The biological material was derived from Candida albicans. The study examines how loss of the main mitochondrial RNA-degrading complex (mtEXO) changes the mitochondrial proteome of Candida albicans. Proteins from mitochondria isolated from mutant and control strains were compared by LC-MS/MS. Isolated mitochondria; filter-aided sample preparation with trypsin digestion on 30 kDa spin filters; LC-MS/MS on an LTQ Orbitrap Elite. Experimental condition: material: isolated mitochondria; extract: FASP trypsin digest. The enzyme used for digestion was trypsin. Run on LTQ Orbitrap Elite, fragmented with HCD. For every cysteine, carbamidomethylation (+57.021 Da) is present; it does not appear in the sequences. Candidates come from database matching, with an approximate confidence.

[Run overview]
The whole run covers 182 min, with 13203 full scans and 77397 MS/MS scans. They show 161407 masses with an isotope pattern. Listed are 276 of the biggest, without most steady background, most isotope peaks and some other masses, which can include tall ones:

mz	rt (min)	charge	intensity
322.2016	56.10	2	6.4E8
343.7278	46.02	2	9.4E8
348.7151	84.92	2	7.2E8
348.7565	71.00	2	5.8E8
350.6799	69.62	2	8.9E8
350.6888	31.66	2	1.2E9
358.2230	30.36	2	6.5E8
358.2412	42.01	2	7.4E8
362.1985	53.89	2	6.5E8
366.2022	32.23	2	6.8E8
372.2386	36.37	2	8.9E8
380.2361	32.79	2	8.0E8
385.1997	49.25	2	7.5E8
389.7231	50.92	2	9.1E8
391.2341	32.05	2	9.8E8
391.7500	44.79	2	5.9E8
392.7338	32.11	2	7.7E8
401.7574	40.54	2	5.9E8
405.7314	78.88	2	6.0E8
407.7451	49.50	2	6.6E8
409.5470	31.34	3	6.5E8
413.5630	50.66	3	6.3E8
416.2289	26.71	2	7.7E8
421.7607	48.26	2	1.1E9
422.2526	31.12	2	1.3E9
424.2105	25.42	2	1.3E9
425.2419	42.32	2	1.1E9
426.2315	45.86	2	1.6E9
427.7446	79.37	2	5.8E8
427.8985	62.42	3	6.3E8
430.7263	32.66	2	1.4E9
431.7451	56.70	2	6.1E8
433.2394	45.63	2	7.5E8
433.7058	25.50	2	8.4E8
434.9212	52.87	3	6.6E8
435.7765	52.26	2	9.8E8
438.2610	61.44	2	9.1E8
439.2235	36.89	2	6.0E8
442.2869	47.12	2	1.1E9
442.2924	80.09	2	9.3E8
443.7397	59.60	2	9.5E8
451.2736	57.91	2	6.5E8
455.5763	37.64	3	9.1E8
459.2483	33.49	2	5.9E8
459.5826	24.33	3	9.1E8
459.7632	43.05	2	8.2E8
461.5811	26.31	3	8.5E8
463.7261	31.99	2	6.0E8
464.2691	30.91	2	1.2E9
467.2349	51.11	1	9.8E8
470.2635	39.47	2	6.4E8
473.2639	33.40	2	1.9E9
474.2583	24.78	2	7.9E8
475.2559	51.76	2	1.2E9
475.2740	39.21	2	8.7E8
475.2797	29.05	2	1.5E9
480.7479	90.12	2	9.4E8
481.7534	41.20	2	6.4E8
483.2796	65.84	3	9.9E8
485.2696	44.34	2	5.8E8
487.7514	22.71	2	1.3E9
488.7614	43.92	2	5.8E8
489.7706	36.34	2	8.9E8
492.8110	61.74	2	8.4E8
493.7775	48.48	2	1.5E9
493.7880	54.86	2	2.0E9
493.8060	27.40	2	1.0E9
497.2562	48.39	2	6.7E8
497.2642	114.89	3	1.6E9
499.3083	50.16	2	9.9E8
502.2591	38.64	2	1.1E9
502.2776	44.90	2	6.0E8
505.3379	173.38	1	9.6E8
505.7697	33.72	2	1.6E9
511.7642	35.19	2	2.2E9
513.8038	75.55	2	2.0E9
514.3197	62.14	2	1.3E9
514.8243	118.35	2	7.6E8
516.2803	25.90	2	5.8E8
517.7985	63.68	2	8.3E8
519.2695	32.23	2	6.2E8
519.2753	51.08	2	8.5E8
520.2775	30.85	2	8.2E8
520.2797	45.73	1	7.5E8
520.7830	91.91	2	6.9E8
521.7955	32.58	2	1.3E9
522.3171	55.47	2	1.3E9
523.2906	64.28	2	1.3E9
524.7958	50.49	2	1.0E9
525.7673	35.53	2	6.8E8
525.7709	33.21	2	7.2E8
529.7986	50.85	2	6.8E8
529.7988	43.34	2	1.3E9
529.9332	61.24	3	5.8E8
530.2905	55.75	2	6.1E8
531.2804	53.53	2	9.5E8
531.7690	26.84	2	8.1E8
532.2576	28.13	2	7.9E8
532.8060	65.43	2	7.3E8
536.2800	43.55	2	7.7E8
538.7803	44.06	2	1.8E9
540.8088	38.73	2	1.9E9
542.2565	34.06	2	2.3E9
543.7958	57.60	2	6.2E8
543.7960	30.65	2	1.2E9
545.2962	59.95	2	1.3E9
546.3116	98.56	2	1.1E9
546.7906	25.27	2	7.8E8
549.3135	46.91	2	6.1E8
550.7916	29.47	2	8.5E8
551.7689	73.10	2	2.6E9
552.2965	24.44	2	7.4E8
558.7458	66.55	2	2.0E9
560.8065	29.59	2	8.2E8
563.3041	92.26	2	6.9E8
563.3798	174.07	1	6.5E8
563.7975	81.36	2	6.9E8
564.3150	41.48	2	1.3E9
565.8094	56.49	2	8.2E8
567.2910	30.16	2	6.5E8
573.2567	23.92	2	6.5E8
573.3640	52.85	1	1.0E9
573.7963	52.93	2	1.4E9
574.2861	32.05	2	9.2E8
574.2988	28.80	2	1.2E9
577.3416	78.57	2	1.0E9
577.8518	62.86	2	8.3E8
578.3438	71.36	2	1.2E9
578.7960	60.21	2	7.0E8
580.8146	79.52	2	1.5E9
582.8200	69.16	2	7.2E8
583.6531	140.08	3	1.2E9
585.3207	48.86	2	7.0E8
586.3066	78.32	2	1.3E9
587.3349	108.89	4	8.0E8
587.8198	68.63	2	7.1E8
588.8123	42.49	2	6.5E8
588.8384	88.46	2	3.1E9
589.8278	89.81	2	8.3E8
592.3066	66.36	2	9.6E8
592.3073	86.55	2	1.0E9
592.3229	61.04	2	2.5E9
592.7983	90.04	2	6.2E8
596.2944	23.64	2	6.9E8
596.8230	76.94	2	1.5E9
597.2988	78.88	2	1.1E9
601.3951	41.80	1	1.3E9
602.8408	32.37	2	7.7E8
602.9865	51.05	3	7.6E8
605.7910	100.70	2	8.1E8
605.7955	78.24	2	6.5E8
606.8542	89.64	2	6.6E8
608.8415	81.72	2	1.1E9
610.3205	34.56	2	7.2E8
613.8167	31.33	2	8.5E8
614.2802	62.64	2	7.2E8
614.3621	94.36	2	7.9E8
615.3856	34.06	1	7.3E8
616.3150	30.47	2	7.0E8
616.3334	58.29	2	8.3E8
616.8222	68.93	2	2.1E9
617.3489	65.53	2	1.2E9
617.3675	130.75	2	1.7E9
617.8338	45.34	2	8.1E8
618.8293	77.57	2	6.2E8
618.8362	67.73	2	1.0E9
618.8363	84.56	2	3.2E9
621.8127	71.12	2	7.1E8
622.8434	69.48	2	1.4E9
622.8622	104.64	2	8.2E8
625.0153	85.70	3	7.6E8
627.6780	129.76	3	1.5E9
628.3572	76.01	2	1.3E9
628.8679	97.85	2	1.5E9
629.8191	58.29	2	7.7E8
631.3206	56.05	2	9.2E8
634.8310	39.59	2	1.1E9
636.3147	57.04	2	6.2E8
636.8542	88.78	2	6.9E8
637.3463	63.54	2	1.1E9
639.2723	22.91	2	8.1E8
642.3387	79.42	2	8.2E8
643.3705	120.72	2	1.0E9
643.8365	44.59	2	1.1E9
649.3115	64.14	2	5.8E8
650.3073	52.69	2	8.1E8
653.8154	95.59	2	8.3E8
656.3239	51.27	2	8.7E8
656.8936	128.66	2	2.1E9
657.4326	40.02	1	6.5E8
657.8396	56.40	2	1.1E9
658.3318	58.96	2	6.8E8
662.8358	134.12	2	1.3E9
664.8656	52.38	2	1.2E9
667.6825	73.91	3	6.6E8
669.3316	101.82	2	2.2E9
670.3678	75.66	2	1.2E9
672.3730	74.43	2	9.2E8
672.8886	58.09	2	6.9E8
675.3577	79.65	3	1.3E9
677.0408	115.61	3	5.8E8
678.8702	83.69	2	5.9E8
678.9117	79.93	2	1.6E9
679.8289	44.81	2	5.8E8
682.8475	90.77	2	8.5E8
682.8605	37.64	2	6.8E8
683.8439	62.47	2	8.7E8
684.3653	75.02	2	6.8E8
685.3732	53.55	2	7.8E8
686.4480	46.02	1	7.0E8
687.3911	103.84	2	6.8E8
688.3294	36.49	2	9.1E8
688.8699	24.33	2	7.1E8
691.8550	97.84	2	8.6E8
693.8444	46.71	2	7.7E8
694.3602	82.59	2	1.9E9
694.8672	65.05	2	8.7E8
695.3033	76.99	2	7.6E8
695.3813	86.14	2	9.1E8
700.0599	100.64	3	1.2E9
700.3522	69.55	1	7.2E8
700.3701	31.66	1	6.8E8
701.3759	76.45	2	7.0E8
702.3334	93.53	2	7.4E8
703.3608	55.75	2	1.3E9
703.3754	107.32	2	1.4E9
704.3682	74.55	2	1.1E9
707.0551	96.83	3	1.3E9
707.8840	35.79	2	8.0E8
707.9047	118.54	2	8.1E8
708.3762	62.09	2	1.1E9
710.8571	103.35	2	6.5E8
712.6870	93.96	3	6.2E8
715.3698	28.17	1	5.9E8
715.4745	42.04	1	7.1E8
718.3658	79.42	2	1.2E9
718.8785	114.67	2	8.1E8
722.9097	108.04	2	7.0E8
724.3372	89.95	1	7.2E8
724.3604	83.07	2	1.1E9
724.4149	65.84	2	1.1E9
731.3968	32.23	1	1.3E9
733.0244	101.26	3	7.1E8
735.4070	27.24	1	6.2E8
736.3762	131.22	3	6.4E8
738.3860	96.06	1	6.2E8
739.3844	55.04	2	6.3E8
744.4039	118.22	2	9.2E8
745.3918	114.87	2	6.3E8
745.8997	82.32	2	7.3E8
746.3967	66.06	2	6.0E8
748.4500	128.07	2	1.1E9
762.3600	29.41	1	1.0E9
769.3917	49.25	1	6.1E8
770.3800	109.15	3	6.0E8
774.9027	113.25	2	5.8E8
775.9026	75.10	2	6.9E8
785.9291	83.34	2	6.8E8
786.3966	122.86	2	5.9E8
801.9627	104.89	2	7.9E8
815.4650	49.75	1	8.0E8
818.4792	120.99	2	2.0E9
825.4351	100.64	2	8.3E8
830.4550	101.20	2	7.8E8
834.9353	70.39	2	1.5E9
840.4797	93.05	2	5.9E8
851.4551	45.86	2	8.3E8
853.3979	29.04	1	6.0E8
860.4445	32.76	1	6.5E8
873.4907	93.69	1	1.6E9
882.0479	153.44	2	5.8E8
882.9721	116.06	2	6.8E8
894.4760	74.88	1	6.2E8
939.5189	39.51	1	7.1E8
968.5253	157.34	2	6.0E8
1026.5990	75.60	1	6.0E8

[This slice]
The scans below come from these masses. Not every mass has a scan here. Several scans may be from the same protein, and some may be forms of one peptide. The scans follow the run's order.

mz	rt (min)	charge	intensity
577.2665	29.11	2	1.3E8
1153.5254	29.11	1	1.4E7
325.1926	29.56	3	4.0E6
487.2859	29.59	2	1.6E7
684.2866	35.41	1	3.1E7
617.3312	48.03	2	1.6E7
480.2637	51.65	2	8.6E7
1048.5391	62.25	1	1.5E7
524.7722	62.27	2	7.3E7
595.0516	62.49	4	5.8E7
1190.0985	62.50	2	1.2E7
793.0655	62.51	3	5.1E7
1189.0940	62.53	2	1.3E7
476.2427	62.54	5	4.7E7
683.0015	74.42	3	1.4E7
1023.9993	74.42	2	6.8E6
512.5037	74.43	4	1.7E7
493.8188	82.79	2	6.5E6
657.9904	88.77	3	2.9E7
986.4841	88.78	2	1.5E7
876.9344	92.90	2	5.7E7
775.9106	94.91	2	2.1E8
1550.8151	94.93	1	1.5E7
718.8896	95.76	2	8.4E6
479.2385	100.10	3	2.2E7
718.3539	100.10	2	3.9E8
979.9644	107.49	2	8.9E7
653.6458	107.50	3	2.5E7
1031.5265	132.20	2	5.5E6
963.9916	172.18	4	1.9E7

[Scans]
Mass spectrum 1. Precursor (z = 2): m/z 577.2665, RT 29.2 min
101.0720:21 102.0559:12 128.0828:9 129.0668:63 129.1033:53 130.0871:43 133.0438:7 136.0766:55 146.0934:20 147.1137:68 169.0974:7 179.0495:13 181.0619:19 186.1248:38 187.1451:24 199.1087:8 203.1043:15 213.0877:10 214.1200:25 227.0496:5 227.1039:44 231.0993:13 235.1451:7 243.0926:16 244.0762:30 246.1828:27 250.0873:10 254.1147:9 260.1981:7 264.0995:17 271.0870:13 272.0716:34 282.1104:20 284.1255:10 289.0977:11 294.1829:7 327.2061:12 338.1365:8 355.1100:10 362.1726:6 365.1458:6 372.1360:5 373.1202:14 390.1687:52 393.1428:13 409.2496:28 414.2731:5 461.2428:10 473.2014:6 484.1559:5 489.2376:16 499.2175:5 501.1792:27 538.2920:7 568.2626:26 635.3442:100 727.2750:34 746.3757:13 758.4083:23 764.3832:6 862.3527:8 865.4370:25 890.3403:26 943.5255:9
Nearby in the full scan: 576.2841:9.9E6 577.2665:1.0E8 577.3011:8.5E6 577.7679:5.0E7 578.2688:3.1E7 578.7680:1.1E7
Fragment ions:
  147.1137 y_1 +K
  246.1828 y_2 +V
  409.2496 y_3 +Y
  538.2920 y_4 +E
  635.3442 y_5 +P
  764.3832 y_6 +E
  865.4370 y_7 +T
  289.0977 b_2 +QC
  129.1033 y_1-H2O
  130.0871 y_1-NH3
  746.3757 y_6-H2O
  271.0870 b_2-H2O
  272.0716 b_2-NH3
  372.1360 b_3-H2O
  373.1202 b_3-NH3
  501.1792 b_4-H2O
  727.2750 b_6-H2O
  890.3403 b_7-H2O
  101.0720 a_1
  568.2626 precursor-H2O^2
  199.1087 int EP-CO
  203.1043 int TE-CO
  213.0877 int TE-H2O
  227.1039 int EP
  231.0993 int TE
  390.1687 int PEY
  489.2376 int PEYV
  102.0559 imm E
  133.0438 imm C(cam)
  136.0766 imm Y
Rank 1: QCTEPEYVK
Chance of being right: 99%
Source protein: Serine hydroxymethyltransferase, mitochondrial (SHM1, O13425)

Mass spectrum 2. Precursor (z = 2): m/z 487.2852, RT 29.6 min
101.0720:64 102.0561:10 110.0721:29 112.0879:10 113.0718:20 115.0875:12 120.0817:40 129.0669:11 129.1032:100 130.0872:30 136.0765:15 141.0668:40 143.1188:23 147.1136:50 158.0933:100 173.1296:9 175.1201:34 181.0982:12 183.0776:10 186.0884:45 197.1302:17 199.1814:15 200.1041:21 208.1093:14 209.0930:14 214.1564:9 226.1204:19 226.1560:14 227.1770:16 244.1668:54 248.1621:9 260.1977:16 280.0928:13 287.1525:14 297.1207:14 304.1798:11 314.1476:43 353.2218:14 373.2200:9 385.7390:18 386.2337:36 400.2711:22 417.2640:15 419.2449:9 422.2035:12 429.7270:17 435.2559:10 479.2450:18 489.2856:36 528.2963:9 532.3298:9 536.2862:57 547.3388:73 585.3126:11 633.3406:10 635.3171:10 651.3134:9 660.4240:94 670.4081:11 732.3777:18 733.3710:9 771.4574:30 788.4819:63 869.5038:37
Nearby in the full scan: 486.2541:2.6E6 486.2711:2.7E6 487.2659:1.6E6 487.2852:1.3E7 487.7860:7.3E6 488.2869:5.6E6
Fragment ions:
  147.1136 y_1 +K
  244.1668 y_2 +P
  400.2711 y_3 +R
  547.3388 y_4 +F
  660.4240 y_5 +L
  788.4819 y_6 +Q
  186.0884 b_2 +NA
  314.1476 b_3 +Q
  129.1032 y_1-H2O
  130.0872 y_1-NH3
  226.1560 y_2-H2O
  771.4574 y_6-NH3
  386.2337 y_6-NH3^2
  297.1207 b_3-NH3
  158.0933 a_2
  200.1041 int AQ
  304.1798 int FR
  417.2640 int LFR
  101.0720 imm Q
  112.0879 imm R-NH3
  120.0817 imm F
Rank 1: NAQLFRPK
Chance of being right: 99%
Source protein: Serine hydroxymethyltransferase, mitochondrial (SHM1, O13425)

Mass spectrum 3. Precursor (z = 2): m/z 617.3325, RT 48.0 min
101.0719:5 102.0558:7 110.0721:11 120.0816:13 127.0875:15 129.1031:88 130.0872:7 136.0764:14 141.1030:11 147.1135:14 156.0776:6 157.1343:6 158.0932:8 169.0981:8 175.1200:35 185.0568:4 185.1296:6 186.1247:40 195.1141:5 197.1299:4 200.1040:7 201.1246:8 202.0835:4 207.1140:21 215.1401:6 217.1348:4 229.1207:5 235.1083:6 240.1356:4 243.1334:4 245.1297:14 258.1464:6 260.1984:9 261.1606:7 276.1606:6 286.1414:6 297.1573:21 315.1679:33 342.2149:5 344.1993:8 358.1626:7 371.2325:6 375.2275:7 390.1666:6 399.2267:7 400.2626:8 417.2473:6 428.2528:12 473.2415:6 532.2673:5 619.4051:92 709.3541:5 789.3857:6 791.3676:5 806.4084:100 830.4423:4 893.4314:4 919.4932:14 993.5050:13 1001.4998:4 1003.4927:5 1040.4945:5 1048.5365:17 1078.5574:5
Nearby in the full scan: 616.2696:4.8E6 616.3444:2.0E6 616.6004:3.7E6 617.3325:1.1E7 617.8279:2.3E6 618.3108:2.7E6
Fragment ions:
  175.1200 y_1 +R
  417.2473 y_3 +LE
  709.3541 y_5 +YE
  806.4084 y_6 +P
  919.4932 y_7 +I
  1048.5365 y_8 +E
  186.1247 b_2 +GK
  315.1679 b_3 +E
  428.2528 b_4 +I
  158.0932 y_1-NH3
  789.3857 y_6-NH3
  169.0981 b_2-NH3
  297.1573 b_3-H2O
  371.2325 int KEI
  390.1666 int PYE
  102.0558 imm E
  136.0764 imm Y
Rank 1: GKEIPYELER
Chance of being right: 99%
Source protein: Serine hydroxymethyltransferase, mitochondrial (SHM1, O13425)

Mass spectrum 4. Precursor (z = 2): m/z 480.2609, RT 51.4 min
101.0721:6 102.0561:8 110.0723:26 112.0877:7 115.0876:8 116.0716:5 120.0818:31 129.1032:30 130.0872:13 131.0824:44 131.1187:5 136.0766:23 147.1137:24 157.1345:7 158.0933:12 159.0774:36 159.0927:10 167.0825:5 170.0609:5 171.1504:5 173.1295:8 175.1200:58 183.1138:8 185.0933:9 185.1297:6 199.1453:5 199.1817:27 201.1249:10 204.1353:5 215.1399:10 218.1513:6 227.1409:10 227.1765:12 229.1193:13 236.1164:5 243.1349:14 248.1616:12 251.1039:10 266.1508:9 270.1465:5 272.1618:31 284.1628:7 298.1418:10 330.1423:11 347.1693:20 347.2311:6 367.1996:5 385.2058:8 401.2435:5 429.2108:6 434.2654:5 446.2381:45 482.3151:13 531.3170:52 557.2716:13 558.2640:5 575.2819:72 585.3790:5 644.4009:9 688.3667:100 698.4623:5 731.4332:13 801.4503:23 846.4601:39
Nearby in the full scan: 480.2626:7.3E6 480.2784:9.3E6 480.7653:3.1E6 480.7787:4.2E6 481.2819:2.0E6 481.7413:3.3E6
Fragment ions:
  175.1200 y_1 +R
  347.1693 y_3 +GD
  446.2381 y_4 +V
  575.2819 y_5 +E
  688.3667 y_6 +L
  801.4503 y_7 +I
  159.0774 b_2 +SA
  272.1618 b_3 +I
  158.0933 y_1-NH3
  330.1423 y_3-NH3
  429.2108 y_4-NH3
  557.2716 y_5-H2O
  131.0824 a_2
  157.1345 int AI-CO
  185.1297 int AI
  199.1817 int IL-CO
  201.1249 int EV-CO
  215.1399 int LE-CO
  227.1765 int IL
  229.1193 int EV
  243.1349 int LE
  102.0561 imm E
  112.0877 imm R-NH3
Rank 1: SAILEVGDR
Chance of being right: 90%
Source protein: Serine hydroxymethyltransferase, mitochondrial (SHM1, O13425)

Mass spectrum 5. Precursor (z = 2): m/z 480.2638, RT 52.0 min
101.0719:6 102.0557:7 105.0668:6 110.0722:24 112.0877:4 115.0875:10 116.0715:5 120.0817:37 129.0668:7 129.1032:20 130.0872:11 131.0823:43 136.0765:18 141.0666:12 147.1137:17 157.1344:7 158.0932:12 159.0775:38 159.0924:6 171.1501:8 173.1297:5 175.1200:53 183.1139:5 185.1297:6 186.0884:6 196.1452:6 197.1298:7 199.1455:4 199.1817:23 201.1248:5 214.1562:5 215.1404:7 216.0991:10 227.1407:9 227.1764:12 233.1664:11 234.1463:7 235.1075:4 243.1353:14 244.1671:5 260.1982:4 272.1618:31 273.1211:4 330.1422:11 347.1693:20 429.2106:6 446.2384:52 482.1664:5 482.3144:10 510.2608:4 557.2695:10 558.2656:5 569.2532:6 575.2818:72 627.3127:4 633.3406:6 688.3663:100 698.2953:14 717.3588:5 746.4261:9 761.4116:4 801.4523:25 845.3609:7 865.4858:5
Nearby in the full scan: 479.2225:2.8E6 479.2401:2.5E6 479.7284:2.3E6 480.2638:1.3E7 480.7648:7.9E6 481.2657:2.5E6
Same precursor as scan 4. The peaks in common include scan 4's b_2, b_3, y_1, y_3, y_4, y_5, y_6 and y_7.
Fragment ions:
  175.1200 y_1 +R
  347.1693 y_3 +GD
  446.2384 y_4 +V
  575.2818 y_5 +E
  688.3663 y_6 +L
  801.4523 y_7 +I
  159.0775 b_2 +SA
  272.1618 b_3 +I
  158.0932 y_1-NH3
  273.1211 y_2-NH3
  330.1422 y_3-NH3
  429.2106 y_4-NH3
  557.2695 y_5-H2O
  141.0666 b_2-H2O
  131.0823 a_2
  244.1671 a_3
  157.1344 int AI-CO
  185.1297 int AI
  199.1817 int IL-CO
  215.1404 int LE-CO
  227.1764 int IL
  243.1353 int LE
  102.0557 imm E
  112.0877 imm R-NH3
Rank 1: SAILEVGDR
Chance of being right: 99%
Source protein: Serine hydroxymethyltransferase, mitochondrial (SHM1, O13425)

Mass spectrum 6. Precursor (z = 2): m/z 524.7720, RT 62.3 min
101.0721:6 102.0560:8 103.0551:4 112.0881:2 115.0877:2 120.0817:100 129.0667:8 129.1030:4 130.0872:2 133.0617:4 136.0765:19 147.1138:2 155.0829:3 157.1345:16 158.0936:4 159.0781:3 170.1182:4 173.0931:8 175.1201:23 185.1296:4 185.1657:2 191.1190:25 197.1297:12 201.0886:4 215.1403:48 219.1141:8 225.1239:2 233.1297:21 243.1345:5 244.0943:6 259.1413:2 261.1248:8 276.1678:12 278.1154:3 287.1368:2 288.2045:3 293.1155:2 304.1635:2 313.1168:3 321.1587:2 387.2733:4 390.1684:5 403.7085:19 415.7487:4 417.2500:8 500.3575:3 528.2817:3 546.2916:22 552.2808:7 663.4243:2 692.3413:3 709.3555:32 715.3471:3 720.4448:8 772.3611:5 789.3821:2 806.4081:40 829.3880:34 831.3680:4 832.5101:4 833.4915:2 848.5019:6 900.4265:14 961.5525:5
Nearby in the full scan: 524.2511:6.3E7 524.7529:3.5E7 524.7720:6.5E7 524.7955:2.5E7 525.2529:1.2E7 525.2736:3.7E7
Relative to scan 3, the neutral mass is about 185.12 Da lighter. Recurring here: scan 3's y_1, y_3, y_5 and y_6. Moved by the same mass: that scan's b_4 to 243.1345 (b_2 here).
Fragment ions:
  175.1201 y_1 +R
  304.1635 y_2 +E
  417.2500 y_3 +L
  546.2916 y_4 +E
  709.3555 y_5 +Y
  806.4081 y_6 +P
  403.7085 y_6^2
  243.1345 b_2 +EI
  158.0936 y_1-NH3
  287.1368 y_2-NH3
  528.2817 y_4-H2O
  789.3821 y_6-NH3
  225.1239 b_2-H2O
  102.0560 a_1
  215.1403 a_2
  390.1684 int PYE
  112.0881 imm R-NH3
  136.0765 imm Y
Rank 1: EIPYELER
Chance of being right: 99%
Source protein: Serine hydroxymethyltransferase, mitochondrial (SHM1, O13425)
Probable second peptide in the scan: AEQGYLVIR [z=2] - b_2 201.0886, y_2 288.2045, y_3 387.2733, y_4 500.3575, y_5 663.4243, y_6 720.4448, y_7 848.5019

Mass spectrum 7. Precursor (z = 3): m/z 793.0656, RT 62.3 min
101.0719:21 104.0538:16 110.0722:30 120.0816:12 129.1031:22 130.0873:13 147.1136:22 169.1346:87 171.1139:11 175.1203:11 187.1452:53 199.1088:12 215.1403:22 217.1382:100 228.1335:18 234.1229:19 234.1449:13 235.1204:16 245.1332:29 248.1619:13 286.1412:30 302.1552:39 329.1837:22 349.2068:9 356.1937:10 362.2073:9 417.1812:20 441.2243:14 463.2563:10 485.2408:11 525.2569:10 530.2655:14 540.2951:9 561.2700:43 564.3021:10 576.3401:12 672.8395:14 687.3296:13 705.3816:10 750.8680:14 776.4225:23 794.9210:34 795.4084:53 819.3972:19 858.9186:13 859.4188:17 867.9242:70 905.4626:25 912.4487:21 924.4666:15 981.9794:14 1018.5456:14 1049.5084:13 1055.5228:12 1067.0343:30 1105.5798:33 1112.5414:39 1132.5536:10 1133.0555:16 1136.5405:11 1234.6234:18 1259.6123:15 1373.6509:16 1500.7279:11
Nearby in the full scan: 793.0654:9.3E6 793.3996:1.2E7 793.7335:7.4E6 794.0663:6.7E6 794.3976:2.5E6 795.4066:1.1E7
Fragment ions:
  147.1136 y_1 +K
  248.1619 y_2 +T
  349.2068 y_3 +T
  463.2563 y_4 +N
  564.3021 y_5 +T
  912.4487 y_8 +GYQ
  1049.5084 y_9 +H
  525.2569 y_9^2
  1136.5405 y_10 +S
  1500.7279 y_14
  750.8680 y_14^2
  819.3972 y_15^2 +H
  867.9242 y_16^2 +P
  924.4666 y_17^2 +L
  981.9794 y_18^2 +D
  1067.0343 y_20^2 +GL
  1132.5536 y_21^2 +M
  245.1332 b_2 +IM
  302.1552 b_3 +G
  530.2655 b_5 +LD
  129.1031 y_1-H2O
  130.0873 y_1-NH3
  858.9186 y_16-H2O^2
  859.4188 y_16-NH3^2
  217.1382 a_2
  171.1139 int GL
  235.1204 int PH
  286.1412 int GLD
  417.1812 int MGLD
  101.0719 imm Q
  104.0538 imm M
  110.0722 imm H
  1133.0555 y_21^2 M+1
Rank 1: IMGLDLPHGGHLSHGYQTNTTK
Chance of being right: 99%
Source protein: a variant or close relative of Serine hydroxymethyltransferase, mitochondrial (SHM1, O13425)

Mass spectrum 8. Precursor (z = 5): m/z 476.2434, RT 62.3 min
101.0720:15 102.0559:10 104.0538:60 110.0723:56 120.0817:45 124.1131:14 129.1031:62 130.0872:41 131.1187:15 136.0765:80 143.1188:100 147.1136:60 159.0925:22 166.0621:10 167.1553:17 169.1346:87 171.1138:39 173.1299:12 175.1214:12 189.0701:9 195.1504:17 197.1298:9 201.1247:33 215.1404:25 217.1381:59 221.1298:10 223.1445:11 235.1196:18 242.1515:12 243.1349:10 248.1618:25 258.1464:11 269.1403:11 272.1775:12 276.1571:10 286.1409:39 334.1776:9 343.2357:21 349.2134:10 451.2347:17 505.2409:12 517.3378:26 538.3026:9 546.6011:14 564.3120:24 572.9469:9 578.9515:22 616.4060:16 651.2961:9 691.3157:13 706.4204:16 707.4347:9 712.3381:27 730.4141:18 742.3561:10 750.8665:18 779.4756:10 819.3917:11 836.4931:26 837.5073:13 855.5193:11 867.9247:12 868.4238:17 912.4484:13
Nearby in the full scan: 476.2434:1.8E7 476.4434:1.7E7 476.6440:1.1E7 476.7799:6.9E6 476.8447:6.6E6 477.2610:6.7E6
Same neutral mass as scan 7, in a different charge state and at about the same time. Shared peaks include that scan's y_1, y_2, y_3, y_8, y_14^2, y_15^2 and y_16^2.
Fragment ions:
  147.1136 y_1 +K
  248.1618 y_2 +T
  349.2134 y_3 +T
  912.4484 y_8
  750.8665 y_14^2
  819.3917 y_15^2 +H
  546.6011 y_15^3
  867.9247 y_16^2 +P
  578.9515 y_16^3
  129.1031 y_1-H2O
  130.0872 y_1-NH3
  742.3561 y_14-NH3^2
  217.1381 a_2
  286.1409 int GLD
  101.0720 imm Q
  104.0538 imm M
  110.0723 imm H
  136.0765 imm Y
  868.4238 y_16^2 M+1
Rank 1: IMGLDLPHGGHLSHGYQTNTTK
Chance of being right: 90%
Source protein: a variant or close relative of Serine hydroxymethyltransferase, mitochondrial (SHM1, O13425)

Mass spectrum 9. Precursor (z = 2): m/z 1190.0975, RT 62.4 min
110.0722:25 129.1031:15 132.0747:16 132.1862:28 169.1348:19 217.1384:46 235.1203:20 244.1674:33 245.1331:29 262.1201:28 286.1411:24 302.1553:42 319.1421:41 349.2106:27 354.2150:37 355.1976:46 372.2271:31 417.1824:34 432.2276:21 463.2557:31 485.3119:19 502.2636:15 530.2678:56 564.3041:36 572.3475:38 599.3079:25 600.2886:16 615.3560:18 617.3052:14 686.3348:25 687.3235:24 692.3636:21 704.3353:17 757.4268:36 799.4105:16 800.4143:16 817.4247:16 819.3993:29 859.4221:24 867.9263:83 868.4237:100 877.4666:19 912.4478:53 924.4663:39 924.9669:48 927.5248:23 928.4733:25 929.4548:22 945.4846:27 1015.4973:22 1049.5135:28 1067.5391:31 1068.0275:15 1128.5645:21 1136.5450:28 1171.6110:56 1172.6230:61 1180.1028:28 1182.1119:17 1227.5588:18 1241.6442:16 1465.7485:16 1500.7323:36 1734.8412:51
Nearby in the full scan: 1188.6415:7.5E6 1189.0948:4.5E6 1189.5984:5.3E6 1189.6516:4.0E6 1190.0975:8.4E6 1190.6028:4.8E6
Fragment ions:
  349.2106 y_3 +TTK
  463.2557 y_4 +N
  564.3041 y_5 +T
  692.3636 y_6 +Q
  912.4478 y_8 +GY
  1049.5135 y_9 +H
  1136.5450 y_10 +S
  1500.7323 y_14
  819.3993 y_15^2 +H
  1734.8412 y_16 +P
  867.9263 y_16^2
  924.4663 y_17^2 +L
  245.1331 b_2 +IM
  302.1553 b_3 +G
  530.2678 b_5 +LD
  877.4666 b_8 +LPH
  1128.5645 b_11 +GGH
  1241.6442 b_12 +L
  1465.7485 b_14 +SH
  129.1031 y_1-H2O
  217.1384 a_2
  1180.1028 precursor-H2O^2
  235.1203 int PH
  286.1411 int GLD
  417.1824 int MGLD
  599.3079 int PHGGHL
  110.0722 imm H
  868.4237 y_16^2 M+1
  924.9669 y_17^2 M+1
Rank 1: IMGLDLPHGGHLSHGYQTNTTK via the M+2 peak
Chance of being right: 99%
Source protein: a variant or close relative of Serine hydroxymethyltransferase, mitochondrial (SHM1, O13425)

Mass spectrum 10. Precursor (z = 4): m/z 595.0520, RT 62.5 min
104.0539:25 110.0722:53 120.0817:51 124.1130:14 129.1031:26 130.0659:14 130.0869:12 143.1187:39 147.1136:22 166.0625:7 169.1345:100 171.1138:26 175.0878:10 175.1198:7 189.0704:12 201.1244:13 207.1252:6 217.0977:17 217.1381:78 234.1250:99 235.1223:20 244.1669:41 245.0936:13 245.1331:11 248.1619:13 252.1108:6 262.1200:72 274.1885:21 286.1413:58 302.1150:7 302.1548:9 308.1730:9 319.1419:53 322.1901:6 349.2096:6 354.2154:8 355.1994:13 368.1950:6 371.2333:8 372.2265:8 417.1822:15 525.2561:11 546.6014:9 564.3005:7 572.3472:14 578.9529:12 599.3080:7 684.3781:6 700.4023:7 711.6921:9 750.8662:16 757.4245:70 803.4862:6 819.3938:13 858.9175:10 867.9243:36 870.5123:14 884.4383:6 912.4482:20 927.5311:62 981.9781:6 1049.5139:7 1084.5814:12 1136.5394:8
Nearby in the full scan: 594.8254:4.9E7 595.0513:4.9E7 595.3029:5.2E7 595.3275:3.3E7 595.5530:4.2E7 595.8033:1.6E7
The same neutral mass as scan 8, in a different charge state and at about the same time. Shared peaks include that scan's y_2, y_3, y_8, y_14^2, y_15^2, y_15^3, y_16^2 and y_16^3.
Fragment ions:
  147.1136 y_1 +K
  248.1619 y_2 +T
  349.2096 y_3 +T
  564.3005 y_5 +TN
  912.4482 y_8 +GYQ
  1049.5139 y_9 +H
  525.2561 y_9^2
  1136.5394 y_10 +S
  750.8662 y_14^2
  819.3938 y_15^2 +H
  546.6014 y_15^3
  867.9243 y_16^2 +P
  578.9529 y_16^3
  981.9781 y_18^2 +DL
  711.6921 y_20^3 +GL
  245.1331 b_2 +IM
  302.1548 b_3 +G
  129.1031 y_1-H2O
  130.0869 y_1-NH3
  858.9175 y_16-H2O^2
  217.1381 a_2
  252.1108 int HGG
  286.1413 int GLD
  308.1730 int GHL
  417.1822 int MGLD
  599.3080 int PHGGHL
  104.0539 imm M
  110.0722 imm H
Rank 1: IMGLDLPHGGHLSHGYQTNTTK
Chance of being right: 99%
Source protein: a variant or close relative of Serine hydroxymethyltransferase, mitochondrial (SHM1, O13425)

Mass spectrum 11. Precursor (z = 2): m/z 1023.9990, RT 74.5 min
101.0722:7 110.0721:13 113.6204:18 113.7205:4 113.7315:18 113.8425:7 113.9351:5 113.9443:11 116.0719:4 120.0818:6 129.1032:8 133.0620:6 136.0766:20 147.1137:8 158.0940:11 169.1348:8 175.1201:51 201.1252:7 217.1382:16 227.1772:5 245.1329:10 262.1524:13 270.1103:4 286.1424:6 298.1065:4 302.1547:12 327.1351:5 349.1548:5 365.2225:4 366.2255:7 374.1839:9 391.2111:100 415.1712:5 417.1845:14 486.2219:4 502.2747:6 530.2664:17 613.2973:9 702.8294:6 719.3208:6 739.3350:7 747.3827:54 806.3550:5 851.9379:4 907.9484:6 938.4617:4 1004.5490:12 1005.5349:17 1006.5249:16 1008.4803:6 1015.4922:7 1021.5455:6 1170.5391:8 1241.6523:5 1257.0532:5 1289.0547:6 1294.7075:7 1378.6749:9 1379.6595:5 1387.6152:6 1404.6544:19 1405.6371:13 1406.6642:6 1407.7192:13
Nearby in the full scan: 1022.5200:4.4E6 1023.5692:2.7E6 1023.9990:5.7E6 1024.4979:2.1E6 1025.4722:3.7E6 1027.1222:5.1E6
Relative to scan 7, this peptide measures about 330.19 Da lighter. The peaks in common include scan 7's b_2, b_3 and b_5. Shifted by that mass, divided by the ion's charge: scan 7's y_4 to 133.0620 (y_1 here), y_9 to 719.3208 (y_6 here), y_10 to 806.3550 (y_7 here), y_14 to 1170.5391 (y_11 here), y_16^2 to 702.8294 (y_13^2 here).
Fragment ions:
  133.0620 y_1 +N
  719.3208 y_6
  806.3550 y_7 +S
  1170.5391 y_11
  1404.6544 y_13 +PH
  702.8294 y_13^2
  245.1329 b_2 +IM
  302.1547 b_3 +G
  530.2664 b_5 +LD
  1241.6523 b_12
  1387.6152 y_13-NH3
  217.1382 a_2
  502.2747 a_5
  1015.4922 precursor-NH3^2
  286.1424 int GLD
  349.1548 int GYQ
  417.1845 int MGLD
  486.2219 int PHGGH
  101.0722 imm Q
  110.0721 imm H
  136.0766 imm Y
Rank 1: IMGLDLPHGGHLSHGYQTN
Chance of being right: 90%
Source protein: a variant or close relative of Serine hydroxymethyltransferase, mitochondrial (SHM1, O13425)

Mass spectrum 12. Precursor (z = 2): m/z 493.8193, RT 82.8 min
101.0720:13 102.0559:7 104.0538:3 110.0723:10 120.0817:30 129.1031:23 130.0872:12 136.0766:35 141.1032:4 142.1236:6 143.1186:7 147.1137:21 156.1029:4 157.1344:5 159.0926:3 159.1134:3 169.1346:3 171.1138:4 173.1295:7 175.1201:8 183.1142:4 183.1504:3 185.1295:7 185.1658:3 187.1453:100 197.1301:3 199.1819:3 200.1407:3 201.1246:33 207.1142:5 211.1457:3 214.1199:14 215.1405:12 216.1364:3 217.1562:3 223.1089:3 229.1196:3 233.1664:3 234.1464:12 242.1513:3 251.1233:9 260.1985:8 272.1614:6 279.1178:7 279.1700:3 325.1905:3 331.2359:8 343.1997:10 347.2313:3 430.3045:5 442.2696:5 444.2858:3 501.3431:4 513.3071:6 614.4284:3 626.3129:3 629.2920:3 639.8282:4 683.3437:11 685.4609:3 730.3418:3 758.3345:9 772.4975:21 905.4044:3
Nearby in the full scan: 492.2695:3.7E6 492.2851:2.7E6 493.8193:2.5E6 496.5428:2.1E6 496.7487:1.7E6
Fragment ions:
  147.1137 y_1 +K
  260.1985 y_2 +L
  331.2359 y_3 +A
  430.3045 y_4 +V
  501.3431 y_5 +A
  614.4284 y_6 +L
  685.4609 y_7 +A
  772.4975 y_8 +S
  215.1405 b_2 +TI
  129.1031 y_1-H2O
  130.0872 y_1-NH3
  197.1301 b_2-H2O
  187.1453 a_2
  242.1513 int AVA
  272.1614 int ISA
  343.1997 int SALA
Rank 1: TISALAVALK
Chance of being right: 99%
Source protein: Serine hydroxymethyltransferase, mitochondrial (SHM1, O13425)

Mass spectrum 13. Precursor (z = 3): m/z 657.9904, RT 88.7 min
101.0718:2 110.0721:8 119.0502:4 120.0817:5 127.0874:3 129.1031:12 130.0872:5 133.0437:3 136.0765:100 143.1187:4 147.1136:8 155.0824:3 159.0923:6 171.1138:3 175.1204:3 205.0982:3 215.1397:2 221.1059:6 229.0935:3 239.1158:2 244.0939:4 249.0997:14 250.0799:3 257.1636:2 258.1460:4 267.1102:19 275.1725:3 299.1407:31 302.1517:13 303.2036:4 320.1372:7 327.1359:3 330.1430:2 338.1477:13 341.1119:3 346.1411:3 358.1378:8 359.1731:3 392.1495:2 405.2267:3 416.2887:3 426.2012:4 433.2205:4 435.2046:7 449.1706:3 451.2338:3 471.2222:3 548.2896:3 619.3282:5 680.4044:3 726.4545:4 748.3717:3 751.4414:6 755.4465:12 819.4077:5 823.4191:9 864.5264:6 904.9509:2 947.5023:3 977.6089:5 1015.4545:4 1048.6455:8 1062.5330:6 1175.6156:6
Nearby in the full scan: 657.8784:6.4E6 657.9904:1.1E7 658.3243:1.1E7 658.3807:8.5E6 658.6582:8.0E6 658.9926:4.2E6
Fragment ions:
  147.1136 y_1 +K
  275.1725 y_2 +Q
  435.2046 y_3 +C
  548.2896 y_4 +L
  619.3282 y_5 +A
  748.3717 y_6 +E
  819.4077 y_7 +A
  947.5023 y_8 +K
  1062.5330 y_9 +D
  1175.6156 y_10 +I
  823.4191 y_15^2
  904.9509 y_16^2 +Y
  327.1359 b_2 +YY
  129.1031 y_1-H2O
  130.0872 y_1-NH3
  257.1636 y_2-H2O
  258.1460 y_2-NH3
  299.1407 a_2
  229.0935 int GGN
  244.0939 int NE
  358.1378 int GGNE
  101.0718 imm Q
  133.0437 imm C(cam)
  136.0765 imm Y
Rank 1: YYGGNEIIDKAEALCQK
Chance of being right: 99%
Source protein: Serine hydroxymethyltransferase, mitochondrial (SHM1, O13425)
Probable second peptide in the scan: EHALLAYTLGVK [z=2] - b_2 267.1102, y_3 303.2036, b_3 338.1477, y_4 416.2887, b_4 451.2338, y_6 680.4044, y_7 751.4414, y_8 864.5264, y_9 977.6089, y_10 1048.6455

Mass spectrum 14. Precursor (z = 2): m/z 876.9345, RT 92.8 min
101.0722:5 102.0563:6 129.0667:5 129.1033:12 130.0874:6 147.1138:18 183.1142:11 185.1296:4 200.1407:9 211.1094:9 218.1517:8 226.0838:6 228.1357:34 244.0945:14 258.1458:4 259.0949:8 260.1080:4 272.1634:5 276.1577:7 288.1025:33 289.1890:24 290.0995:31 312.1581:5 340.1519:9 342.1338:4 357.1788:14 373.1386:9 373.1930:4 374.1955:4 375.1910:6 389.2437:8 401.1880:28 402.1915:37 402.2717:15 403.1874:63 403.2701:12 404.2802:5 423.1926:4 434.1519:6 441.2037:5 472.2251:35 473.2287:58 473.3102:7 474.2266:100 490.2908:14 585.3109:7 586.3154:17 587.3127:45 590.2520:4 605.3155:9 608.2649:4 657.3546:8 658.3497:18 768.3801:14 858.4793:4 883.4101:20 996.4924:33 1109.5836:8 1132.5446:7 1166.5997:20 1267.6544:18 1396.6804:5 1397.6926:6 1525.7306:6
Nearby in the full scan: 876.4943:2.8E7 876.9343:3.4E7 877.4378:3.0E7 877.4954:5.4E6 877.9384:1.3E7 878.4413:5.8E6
Fragment ions:
  147.1138 y_1 +K
  276.1577 y_2 +E
  389.2437 y_3 +L
  490.2908 y_4 +T
  605.3155 y_5 +D
  768.3801 y_6 +Y
  883.4101 y_7 +D
  996.4924 y_8 +I
  1109.5836 y_9 +I
  1166.5997 y_10 +G
  1267.6544 y_11 +T
  1396.6804 y_12 +E
  1525.7306 y_13 +E
  228.1357 b_2 +LN
  357.1788 b_3 +E
  129.1033 y_1-H2O
  130.0874 y_1-NH3
  258.1458 y_2-H2O
  587.3127 y_5-H2O
  211.1094 b_2-NH3
  340.1519 b_3-NH3
  200.1407 a_2
  272.1634 int TGI
  373.1386 int NEE
  102.0563 imm E
  1397.6926 y_12 M+1
Rank 1: LNEETGIIDYDTLEK
Chance of being right: 99%
Source protein: Serine hydroxymethyltransferase, mitochondrial (SHM1, O13425)

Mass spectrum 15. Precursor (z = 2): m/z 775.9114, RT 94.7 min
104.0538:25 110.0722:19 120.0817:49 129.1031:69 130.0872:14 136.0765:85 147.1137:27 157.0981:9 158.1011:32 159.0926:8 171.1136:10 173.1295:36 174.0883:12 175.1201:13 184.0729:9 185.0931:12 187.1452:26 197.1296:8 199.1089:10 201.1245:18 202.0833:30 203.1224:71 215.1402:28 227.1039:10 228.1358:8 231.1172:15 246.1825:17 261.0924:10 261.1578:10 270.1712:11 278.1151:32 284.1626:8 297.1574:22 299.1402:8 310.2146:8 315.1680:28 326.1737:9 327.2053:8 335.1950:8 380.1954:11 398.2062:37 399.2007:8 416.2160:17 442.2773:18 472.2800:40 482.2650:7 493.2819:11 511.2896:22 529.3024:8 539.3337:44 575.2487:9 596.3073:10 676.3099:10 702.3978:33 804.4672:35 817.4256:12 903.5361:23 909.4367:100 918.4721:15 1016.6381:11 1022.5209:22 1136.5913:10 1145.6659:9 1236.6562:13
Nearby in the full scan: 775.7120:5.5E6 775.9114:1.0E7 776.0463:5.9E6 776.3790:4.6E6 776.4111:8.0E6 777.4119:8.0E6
Fragment ions:
  147.1137 y_1 +K
  335.1950 y_3 +TS
  482.2650 y_4 +F
  596.3073 y_5 +N
  909.4367 y_8 +PSE
  1022.5209 y_9 +I
  1236.6562 y_11 +TL
  202.0833 b_2 +NS
  315.1680 b_3 +I
  416.2160 b_4 +T
  529.3024 b_5 +L
  129.1031 y_1-H2O
  130.0872 y_1-NH3
  184.0729 b_2-H2O
  297.1574 b_3-H2O
  398.2062 b_4-H2O
  511.2896 b_5-H2O
  174.0883 a_2
  575.2487 int PSENF
  120.0817 imm F
Rank 1: NSITLIPSENFTSK
Chance of being right: 99%
Source protein: Serine hydroxymethyltransferase, mitochondrial (SHM1, O13425)

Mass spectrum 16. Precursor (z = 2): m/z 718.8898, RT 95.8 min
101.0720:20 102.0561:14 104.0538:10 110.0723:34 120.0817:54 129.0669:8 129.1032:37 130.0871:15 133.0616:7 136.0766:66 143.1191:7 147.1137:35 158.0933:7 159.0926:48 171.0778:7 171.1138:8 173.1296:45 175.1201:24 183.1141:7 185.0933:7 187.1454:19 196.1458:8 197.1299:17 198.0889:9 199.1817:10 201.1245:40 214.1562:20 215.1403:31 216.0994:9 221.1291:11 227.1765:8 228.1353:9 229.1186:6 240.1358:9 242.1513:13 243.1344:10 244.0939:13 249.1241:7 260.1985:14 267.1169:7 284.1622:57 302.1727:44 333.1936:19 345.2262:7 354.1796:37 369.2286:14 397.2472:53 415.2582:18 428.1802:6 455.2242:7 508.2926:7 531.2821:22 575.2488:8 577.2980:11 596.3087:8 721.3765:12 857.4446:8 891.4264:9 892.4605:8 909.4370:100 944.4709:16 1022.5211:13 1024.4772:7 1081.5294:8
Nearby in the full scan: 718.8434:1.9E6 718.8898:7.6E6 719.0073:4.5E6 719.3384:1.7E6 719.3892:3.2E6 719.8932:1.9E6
Relative to scan 15, the neutral mass is about 114.04 Da lighter. Recurring here: that scan's y_1, y_5, y_8 and y_9. Shifted by that mass: that scan's b_3 to 201.1245 (b_2 here), b_4 to 302.1727 (b_3 here), b_5 to 415.2582 (b_4 here).
Fragment ions:
  147.1137 y_1 +K
  596.3087 y_5
  909.4370 y_8 +PSE
  455.2242 y_8^2
  1022.5211 y_9 +I
  201.1245 b_2 +SI
  302.1727 b_3 +T
  415.2582 b_4 +L
  129.1032 y_1-H2O
  130.0871 y_1-NH3
  891.4264 y_8-H2O
  183.1141 b_2-H2O
  284.1622 b_3-H2O
  397.2472 b_4-H2O
  173.1296 a_2
  185.0933 int PS
  187.1454 int IT-CO
  197.1299 int IT-H2O
  199.1817 int LI-CO
  215.1403 int IT
  216.0994 int EN-CO
  221.1291 int FT-CO
  227.1765 int LI
  244.0939 int EN
  249.1241 int FT
  428.1802 int PSEN
  575.2488 int PSENF
  102.0561 imm E
  120.0817 imm F
Rank 1: SITLIPSENFTSK
Chance of being right: 99%
Source protein: Serine hydroxymethyltransferase, mitochondrial (SHM1, O13425)

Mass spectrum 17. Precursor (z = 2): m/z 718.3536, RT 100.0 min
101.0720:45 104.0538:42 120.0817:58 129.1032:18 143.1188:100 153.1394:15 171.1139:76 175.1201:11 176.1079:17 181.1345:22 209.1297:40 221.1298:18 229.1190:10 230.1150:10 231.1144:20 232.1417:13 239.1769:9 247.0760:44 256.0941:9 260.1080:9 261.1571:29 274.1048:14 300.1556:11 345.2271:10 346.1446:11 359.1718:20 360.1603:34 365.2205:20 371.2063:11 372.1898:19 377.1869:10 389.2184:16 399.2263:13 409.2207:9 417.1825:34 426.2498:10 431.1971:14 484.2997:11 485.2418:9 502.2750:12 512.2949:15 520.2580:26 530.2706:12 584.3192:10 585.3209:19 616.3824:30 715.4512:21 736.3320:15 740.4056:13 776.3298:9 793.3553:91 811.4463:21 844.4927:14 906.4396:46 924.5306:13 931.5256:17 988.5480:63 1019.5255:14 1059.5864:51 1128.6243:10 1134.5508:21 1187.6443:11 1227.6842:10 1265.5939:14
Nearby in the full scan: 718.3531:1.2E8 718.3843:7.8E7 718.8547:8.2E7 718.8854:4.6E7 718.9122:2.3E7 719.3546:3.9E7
Fragment ions:
  261.1571 y_2 +NK
  389.2184 y_3 +Q
  520.2580 y_4 +M
  736.3320 y_6 +SE
  793.3553 y_7 +G
  906.4396 y_8 +L
  1019.5255 y_9 +L
  1134.5508 y_10 +D
  1265.5939 y_11 +M
  171.1139 b_2 +AV
  417.1825 b_4 +MD
  530.2706 b_5 +L
  129.1032 y_1-H2O
  371.2063 y_3-H2O
  372.1898 y_3-NH3
  360.1603 y_6-NH3^2
  776.3298 y_7-NH3
  143.1188 a_2
  502.2750 a_5
  229.1190 int DL
  247.0760 int MD
  256.0941 int GSE-H2O
  260.1080 int MQ
  274.1048 int GSE
  346.1446 int VMD
  399.2263 int DLLG
  101.0720 imm Q
  104.0538 imm M
Rank 1: AVMDLLGSEMQNK
Chance of being right: 99%
Source protein: Serine hydroxymethyltransferase, mitochondrial (SHM1, O13425)

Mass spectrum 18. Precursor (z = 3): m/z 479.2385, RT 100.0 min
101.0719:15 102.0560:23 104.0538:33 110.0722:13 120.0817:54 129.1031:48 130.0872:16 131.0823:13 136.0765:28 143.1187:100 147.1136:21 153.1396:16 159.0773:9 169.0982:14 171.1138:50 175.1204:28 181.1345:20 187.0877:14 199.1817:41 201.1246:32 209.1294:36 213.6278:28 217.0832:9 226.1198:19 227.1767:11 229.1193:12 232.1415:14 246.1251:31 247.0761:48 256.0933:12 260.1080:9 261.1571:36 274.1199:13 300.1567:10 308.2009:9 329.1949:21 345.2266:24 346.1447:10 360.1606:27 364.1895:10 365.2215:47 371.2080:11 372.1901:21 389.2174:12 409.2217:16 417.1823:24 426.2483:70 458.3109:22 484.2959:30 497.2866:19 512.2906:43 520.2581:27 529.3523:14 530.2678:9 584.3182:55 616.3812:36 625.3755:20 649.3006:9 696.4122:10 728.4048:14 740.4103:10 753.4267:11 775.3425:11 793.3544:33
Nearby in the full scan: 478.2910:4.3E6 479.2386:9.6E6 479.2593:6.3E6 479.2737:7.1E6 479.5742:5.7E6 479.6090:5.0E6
The same neutral mass as scan 17, in a different charge state and at about the same time. The peaks in common include that scan's b_2, b_4, b_5, y_2, y_3, y_4 and y_7.
Fragment ions:
  147.1136 y_1 +K
  261.1571 y_2 +N
  131.0823 y_2^2
  389.2174 y_3 +Q
  520.2581 y_4 +M
  649.3006 y_5 +E
  793.3544 y_7 +GS
  171.1138 b_2 +AV
  417.1823 b_4 +MD
  530.2678 b_5 +L
  129.1031 y_1-H2O
  130.0872 y_1-NH3
  371.2080 y_3-H2O
  372.1901 y_3-NH3
  360.1606 y_6-NH3^2
  775.3425 y_7-H2O
  143.1187 a_2
  346.1447 int VMD
  101.0719 imm Q
  102.0560 imm E
  104.0538 imm M
Rank 1: AVMDLLGSEMQNK
Chance of being right: 99%
Source protein: Serine hydroxymethyltransferase, mitochondrial (SHM1, O13425)

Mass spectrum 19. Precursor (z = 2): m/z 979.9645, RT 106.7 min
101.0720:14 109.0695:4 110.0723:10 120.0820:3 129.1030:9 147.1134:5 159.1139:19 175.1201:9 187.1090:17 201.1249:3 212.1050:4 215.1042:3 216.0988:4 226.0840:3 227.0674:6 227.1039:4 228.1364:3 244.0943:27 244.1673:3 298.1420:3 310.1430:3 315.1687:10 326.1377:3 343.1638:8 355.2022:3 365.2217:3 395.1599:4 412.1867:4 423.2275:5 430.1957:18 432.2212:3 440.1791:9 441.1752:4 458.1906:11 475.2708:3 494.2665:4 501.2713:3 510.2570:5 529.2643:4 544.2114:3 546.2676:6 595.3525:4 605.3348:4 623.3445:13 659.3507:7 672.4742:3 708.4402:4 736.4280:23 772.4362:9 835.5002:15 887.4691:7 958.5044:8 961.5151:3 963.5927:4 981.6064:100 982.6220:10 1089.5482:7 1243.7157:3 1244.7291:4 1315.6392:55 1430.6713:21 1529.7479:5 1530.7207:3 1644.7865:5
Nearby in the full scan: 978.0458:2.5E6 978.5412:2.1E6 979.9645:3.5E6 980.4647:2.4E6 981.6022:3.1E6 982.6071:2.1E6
Fragment ions:
  175.1201 y_1 +R
  432.2212 y_3 +QE
  546.2676 y_4 +N
  659.3507 y_5 +L
  772.4362 y_6 +I
  887.4691 y_7 +D
  958.5044 y_8 +A
  1089.5482 y_9 +M
  1315.6392 y_11 +PE
  1430.6713 y_12 +D
  1529.7479 y_13 +V
  187.1090 b_2 +SV
  315.1687 b_3 +Q
  430.1957 b_4 +D
  529.2643 b_5 +V
  298.1420 b_3-NH3
  412.1867 b_4-H2O
  159.1139 a_2
  501.2713 a_5
  343.1638 int VQD
  458.1906 int QDVD
  544.2114 int PEMAD
  101.0720 imm Q
Rank 1: SVQDVDPEMADILNQER
Chance of being right: 99%
Source protein: Serine hydroxymethyltransferase, mitochondrial (SHM1, O13425)

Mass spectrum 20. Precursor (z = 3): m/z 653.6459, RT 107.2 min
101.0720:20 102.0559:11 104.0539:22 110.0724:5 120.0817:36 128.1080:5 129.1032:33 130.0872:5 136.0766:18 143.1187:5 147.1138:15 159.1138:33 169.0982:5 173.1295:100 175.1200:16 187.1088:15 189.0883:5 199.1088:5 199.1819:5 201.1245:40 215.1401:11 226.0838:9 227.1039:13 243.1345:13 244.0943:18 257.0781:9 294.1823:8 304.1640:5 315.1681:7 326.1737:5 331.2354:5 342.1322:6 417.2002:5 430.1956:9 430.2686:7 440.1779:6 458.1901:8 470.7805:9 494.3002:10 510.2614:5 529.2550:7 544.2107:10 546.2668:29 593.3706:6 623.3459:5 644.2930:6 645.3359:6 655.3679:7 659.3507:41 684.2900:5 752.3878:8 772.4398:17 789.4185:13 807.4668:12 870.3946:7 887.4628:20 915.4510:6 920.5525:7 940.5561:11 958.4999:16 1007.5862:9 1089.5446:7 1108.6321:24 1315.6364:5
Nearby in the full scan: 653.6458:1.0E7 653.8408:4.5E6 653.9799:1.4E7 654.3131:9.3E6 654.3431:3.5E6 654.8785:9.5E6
The same neutral mass as scan 19, in a different charge state and at about the same time. Recurring here: scan 19's y_1, y_4, y_5, y_6, y_7, y_8, y_9 and y_11.
Fragment ions:
  175.1200 y_1 +R
  304.1640 y_2 +E
  546.2668 y_4 +NQ
  659.3507 y_5 +L
  772.4398 y_6 +I
  887.4628 y_7 +D
  958.4999 y_8 +A
  1089.5446 y_9 +M
  1315.6364 y_11 +PE
  187.1088 b_2 +SV
  315.1681 b_3 +Q
  430.1956 b_4 +D
  644.2930 b_6 +VD
  870.3946 b_8 +PE
  169.0982 b_2-H2O
  159.1138 a_2
  342.1322 int DPE
  458.1901 int QDVD
  544.2107 int PEMAD
  101.0720 imm Q
  102.0559 imm E
  104.0539 imm M
Rank 1: SVQDVDPEMADILNQER
Chance of being right: 99%
Source protein: Serine hydroxymethyltransferase, mitochondrial (SHM1, O13425)
Probable second peptide in the scan: ENFYELTDFK [z=2] - y_1 147.1138, b_2 244.0943, y_2 294.1823, y_4 510.2614, y_5 623.3459, y_6 752.3878, y_7 915.4510

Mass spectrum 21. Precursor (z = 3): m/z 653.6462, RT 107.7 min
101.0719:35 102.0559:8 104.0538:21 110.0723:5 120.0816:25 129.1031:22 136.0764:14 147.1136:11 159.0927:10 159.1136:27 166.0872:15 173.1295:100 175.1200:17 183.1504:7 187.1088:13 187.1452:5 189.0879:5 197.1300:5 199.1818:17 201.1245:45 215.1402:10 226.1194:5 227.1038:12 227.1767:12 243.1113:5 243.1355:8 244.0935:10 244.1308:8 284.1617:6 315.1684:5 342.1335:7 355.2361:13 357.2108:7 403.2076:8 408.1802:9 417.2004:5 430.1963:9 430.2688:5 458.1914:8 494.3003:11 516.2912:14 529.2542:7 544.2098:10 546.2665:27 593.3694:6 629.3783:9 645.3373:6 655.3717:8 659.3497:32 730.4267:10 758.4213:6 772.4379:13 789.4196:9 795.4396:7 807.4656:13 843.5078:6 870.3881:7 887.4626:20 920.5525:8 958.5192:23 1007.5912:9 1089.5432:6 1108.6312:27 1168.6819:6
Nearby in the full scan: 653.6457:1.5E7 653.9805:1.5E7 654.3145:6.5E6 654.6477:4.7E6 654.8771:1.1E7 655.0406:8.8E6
Same precursor as scan 20. Shared peaks include that scan's b_4, b_8, y_1, y_4, y_5, y_6, y_7 and y_9.
Fragment ions:
  175.1200 y_1 +R
  546.2665 y_4 +NQE
  659.3497 y_5 +L
  772.4379 y_6 +I
  887.4626 y_7 +D
  1089.5432 y_9 +MA
  187.1088 b_2 +SV
  315.1684 b_3 +Q
  430.1963 b_4 +D
  870.3881 b_8
  159.1136 a_2
  342.1335 int DPE
  458.1914 int QDVD
  544.2098 int PEMAD
  101.0719 imm Q
  102.0559 imm E
  104.0538 imm M
Rank 1: SVQDVDPEMADILNQER
Chance of being right: 99%
Source protein: Serine hydroxymethyltransferase, mitochondrial (SHM1, O13425)

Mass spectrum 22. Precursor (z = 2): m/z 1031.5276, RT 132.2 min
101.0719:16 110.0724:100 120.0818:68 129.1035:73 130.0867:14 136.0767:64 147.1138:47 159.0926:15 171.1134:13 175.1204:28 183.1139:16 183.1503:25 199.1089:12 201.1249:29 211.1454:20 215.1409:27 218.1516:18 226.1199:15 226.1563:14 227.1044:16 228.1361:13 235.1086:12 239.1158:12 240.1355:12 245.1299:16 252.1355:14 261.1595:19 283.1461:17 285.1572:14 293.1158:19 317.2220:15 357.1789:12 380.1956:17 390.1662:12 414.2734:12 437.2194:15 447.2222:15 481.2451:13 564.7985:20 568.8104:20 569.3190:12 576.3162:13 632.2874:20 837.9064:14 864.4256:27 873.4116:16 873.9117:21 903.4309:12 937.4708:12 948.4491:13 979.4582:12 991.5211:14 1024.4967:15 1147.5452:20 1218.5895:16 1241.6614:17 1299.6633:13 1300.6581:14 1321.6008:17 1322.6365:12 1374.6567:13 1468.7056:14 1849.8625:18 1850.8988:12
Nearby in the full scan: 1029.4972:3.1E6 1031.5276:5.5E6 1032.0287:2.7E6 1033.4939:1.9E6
Fragment ions: no assignments
Rank 1: no reliable match

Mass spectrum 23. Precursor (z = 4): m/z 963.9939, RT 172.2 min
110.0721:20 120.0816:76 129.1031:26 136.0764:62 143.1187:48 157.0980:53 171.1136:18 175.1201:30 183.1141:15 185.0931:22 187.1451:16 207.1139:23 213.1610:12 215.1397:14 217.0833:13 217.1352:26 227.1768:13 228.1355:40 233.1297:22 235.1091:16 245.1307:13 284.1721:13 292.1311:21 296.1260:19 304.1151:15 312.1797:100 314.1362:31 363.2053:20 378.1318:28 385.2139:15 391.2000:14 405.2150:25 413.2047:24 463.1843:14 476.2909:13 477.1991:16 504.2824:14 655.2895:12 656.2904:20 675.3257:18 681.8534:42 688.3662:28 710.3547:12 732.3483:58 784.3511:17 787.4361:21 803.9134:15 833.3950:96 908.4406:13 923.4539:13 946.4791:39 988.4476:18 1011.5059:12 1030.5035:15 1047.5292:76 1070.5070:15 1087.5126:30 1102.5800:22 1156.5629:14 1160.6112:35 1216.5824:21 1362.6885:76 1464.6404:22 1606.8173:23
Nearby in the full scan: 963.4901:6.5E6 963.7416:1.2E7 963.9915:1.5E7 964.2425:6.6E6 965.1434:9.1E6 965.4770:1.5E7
Fragment ions:
  284.1721 y_2 +HK
  688.3662 y_6
  787.4361 y_7 +V
  1102.5800 y_10 +SDI
  1362.6885 y_12 +PY
  681.8534 y_12^2
  1606.8173 y_14 +PF
  803.9134 y_14^2
  1011.5059 y_29^3
  157.0980 b_2 +VG
  228.1355 b_3 +A
  391.2000 b_4 +Y
  504.2824 b_5 +L
  129.1031 a_2
  363.2053 a_4
  476.2909 a_5
  292.1311 int GAY
  304.1151 int TDS
  405.2150 int GAYL
  463.1843 int PYSD
  110.0721 imm H
  120.0816 imm F
  136.0764 imm Y
Rank 1: VGAYLLSDMAHISGLVSAGVTDSPFPYSDIVTTTTHK via the M+2 peak
Chance of being right: 90%
Source protein: a variant or close relative of Serine hydroxymethyltransferase, mitochondrial (SHM1, O13425)

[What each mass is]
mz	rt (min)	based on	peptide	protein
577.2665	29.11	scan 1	QCTEPEYVK	SHM1
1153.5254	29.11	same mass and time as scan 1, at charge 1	QCTEPEYVK	SHM1
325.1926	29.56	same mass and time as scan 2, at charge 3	NAQLFRPK	SHM1
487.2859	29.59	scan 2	NAQLFRPK	SHM1
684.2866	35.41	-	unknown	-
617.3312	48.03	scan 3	GKEIPYELER	SHM1
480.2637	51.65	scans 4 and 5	SAILEVGDR	SHM1
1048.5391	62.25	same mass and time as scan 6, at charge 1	EIPYELER	SHM1
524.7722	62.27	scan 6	EIPYELER	SHM1
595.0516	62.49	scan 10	IMGLDLPHGGHLSHGYQTNTTK	a variant or close relative of SHM1
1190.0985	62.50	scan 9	IMGLDLPHGGHLSHGYQTNTTK via the M+2 peak	a variant or close relative of SHM1
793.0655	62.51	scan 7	IMGLDLPHGGHLSHGYQTNTTK	a variant or close relative of SHM1
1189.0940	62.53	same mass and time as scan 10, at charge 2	IMGLDLPHGGHLSHGYQTNTTK	a variant or close relative of SHM1
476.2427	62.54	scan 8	IMGLDLPHGGHLSHGYQTNTTK	a variant or close relative of SHM1
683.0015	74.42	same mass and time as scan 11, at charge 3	IMGLDLPHGGHLSHGYQTN	a variant or close relative of SHM1
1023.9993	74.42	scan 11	IMGLDLPHGGHLSHGYQTN	a variant or close relative of SHM1
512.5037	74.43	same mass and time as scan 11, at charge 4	IMGLDLPHGGHLSHGYQTN	a variant or close relative of SHM1
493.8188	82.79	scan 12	TISALAVALK	SHM1
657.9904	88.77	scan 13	YYGGNEIIDKAEALCQK	SHM1
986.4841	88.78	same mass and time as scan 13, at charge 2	YYGGNEIIDKAEALCQK	SHM1
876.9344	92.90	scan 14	LNEETGIIDYDTLEK	SHM1
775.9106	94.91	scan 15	NSITLIPSENFTSK	SHM1
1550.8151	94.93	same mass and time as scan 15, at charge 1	NSITLIPSENFTSK	SHM1
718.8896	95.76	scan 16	SITLIPSENFTSK	SHM1
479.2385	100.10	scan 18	AVMDLLGSEMQNK	SHM1
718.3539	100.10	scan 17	AVMDLLGSEMQNK	SHM1
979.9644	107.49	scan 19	SVQDVDPEMADILNQER	SHM1
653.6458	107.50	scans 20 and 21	SVQDVDPEMADILNQER	SHM1
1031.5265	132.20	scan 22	unknown	-
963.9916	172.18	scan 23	VGAYLLSDMAHISGLVSAGVTDSPFPYSDIVTTTTHK via the M+2 peak	a variant or close relative of SHM1

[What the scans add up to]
- Scans 1, 2, 3, 4, 5, 6, 7, 8, 9, 10, 11, 12, 13, 14, 15, 16, 17, 18, 19, 20, 21 and 23: 15 peptides of Serine hydroxymethyltransferase, mitochondrial (SHM1, O13425) or of its close relatives.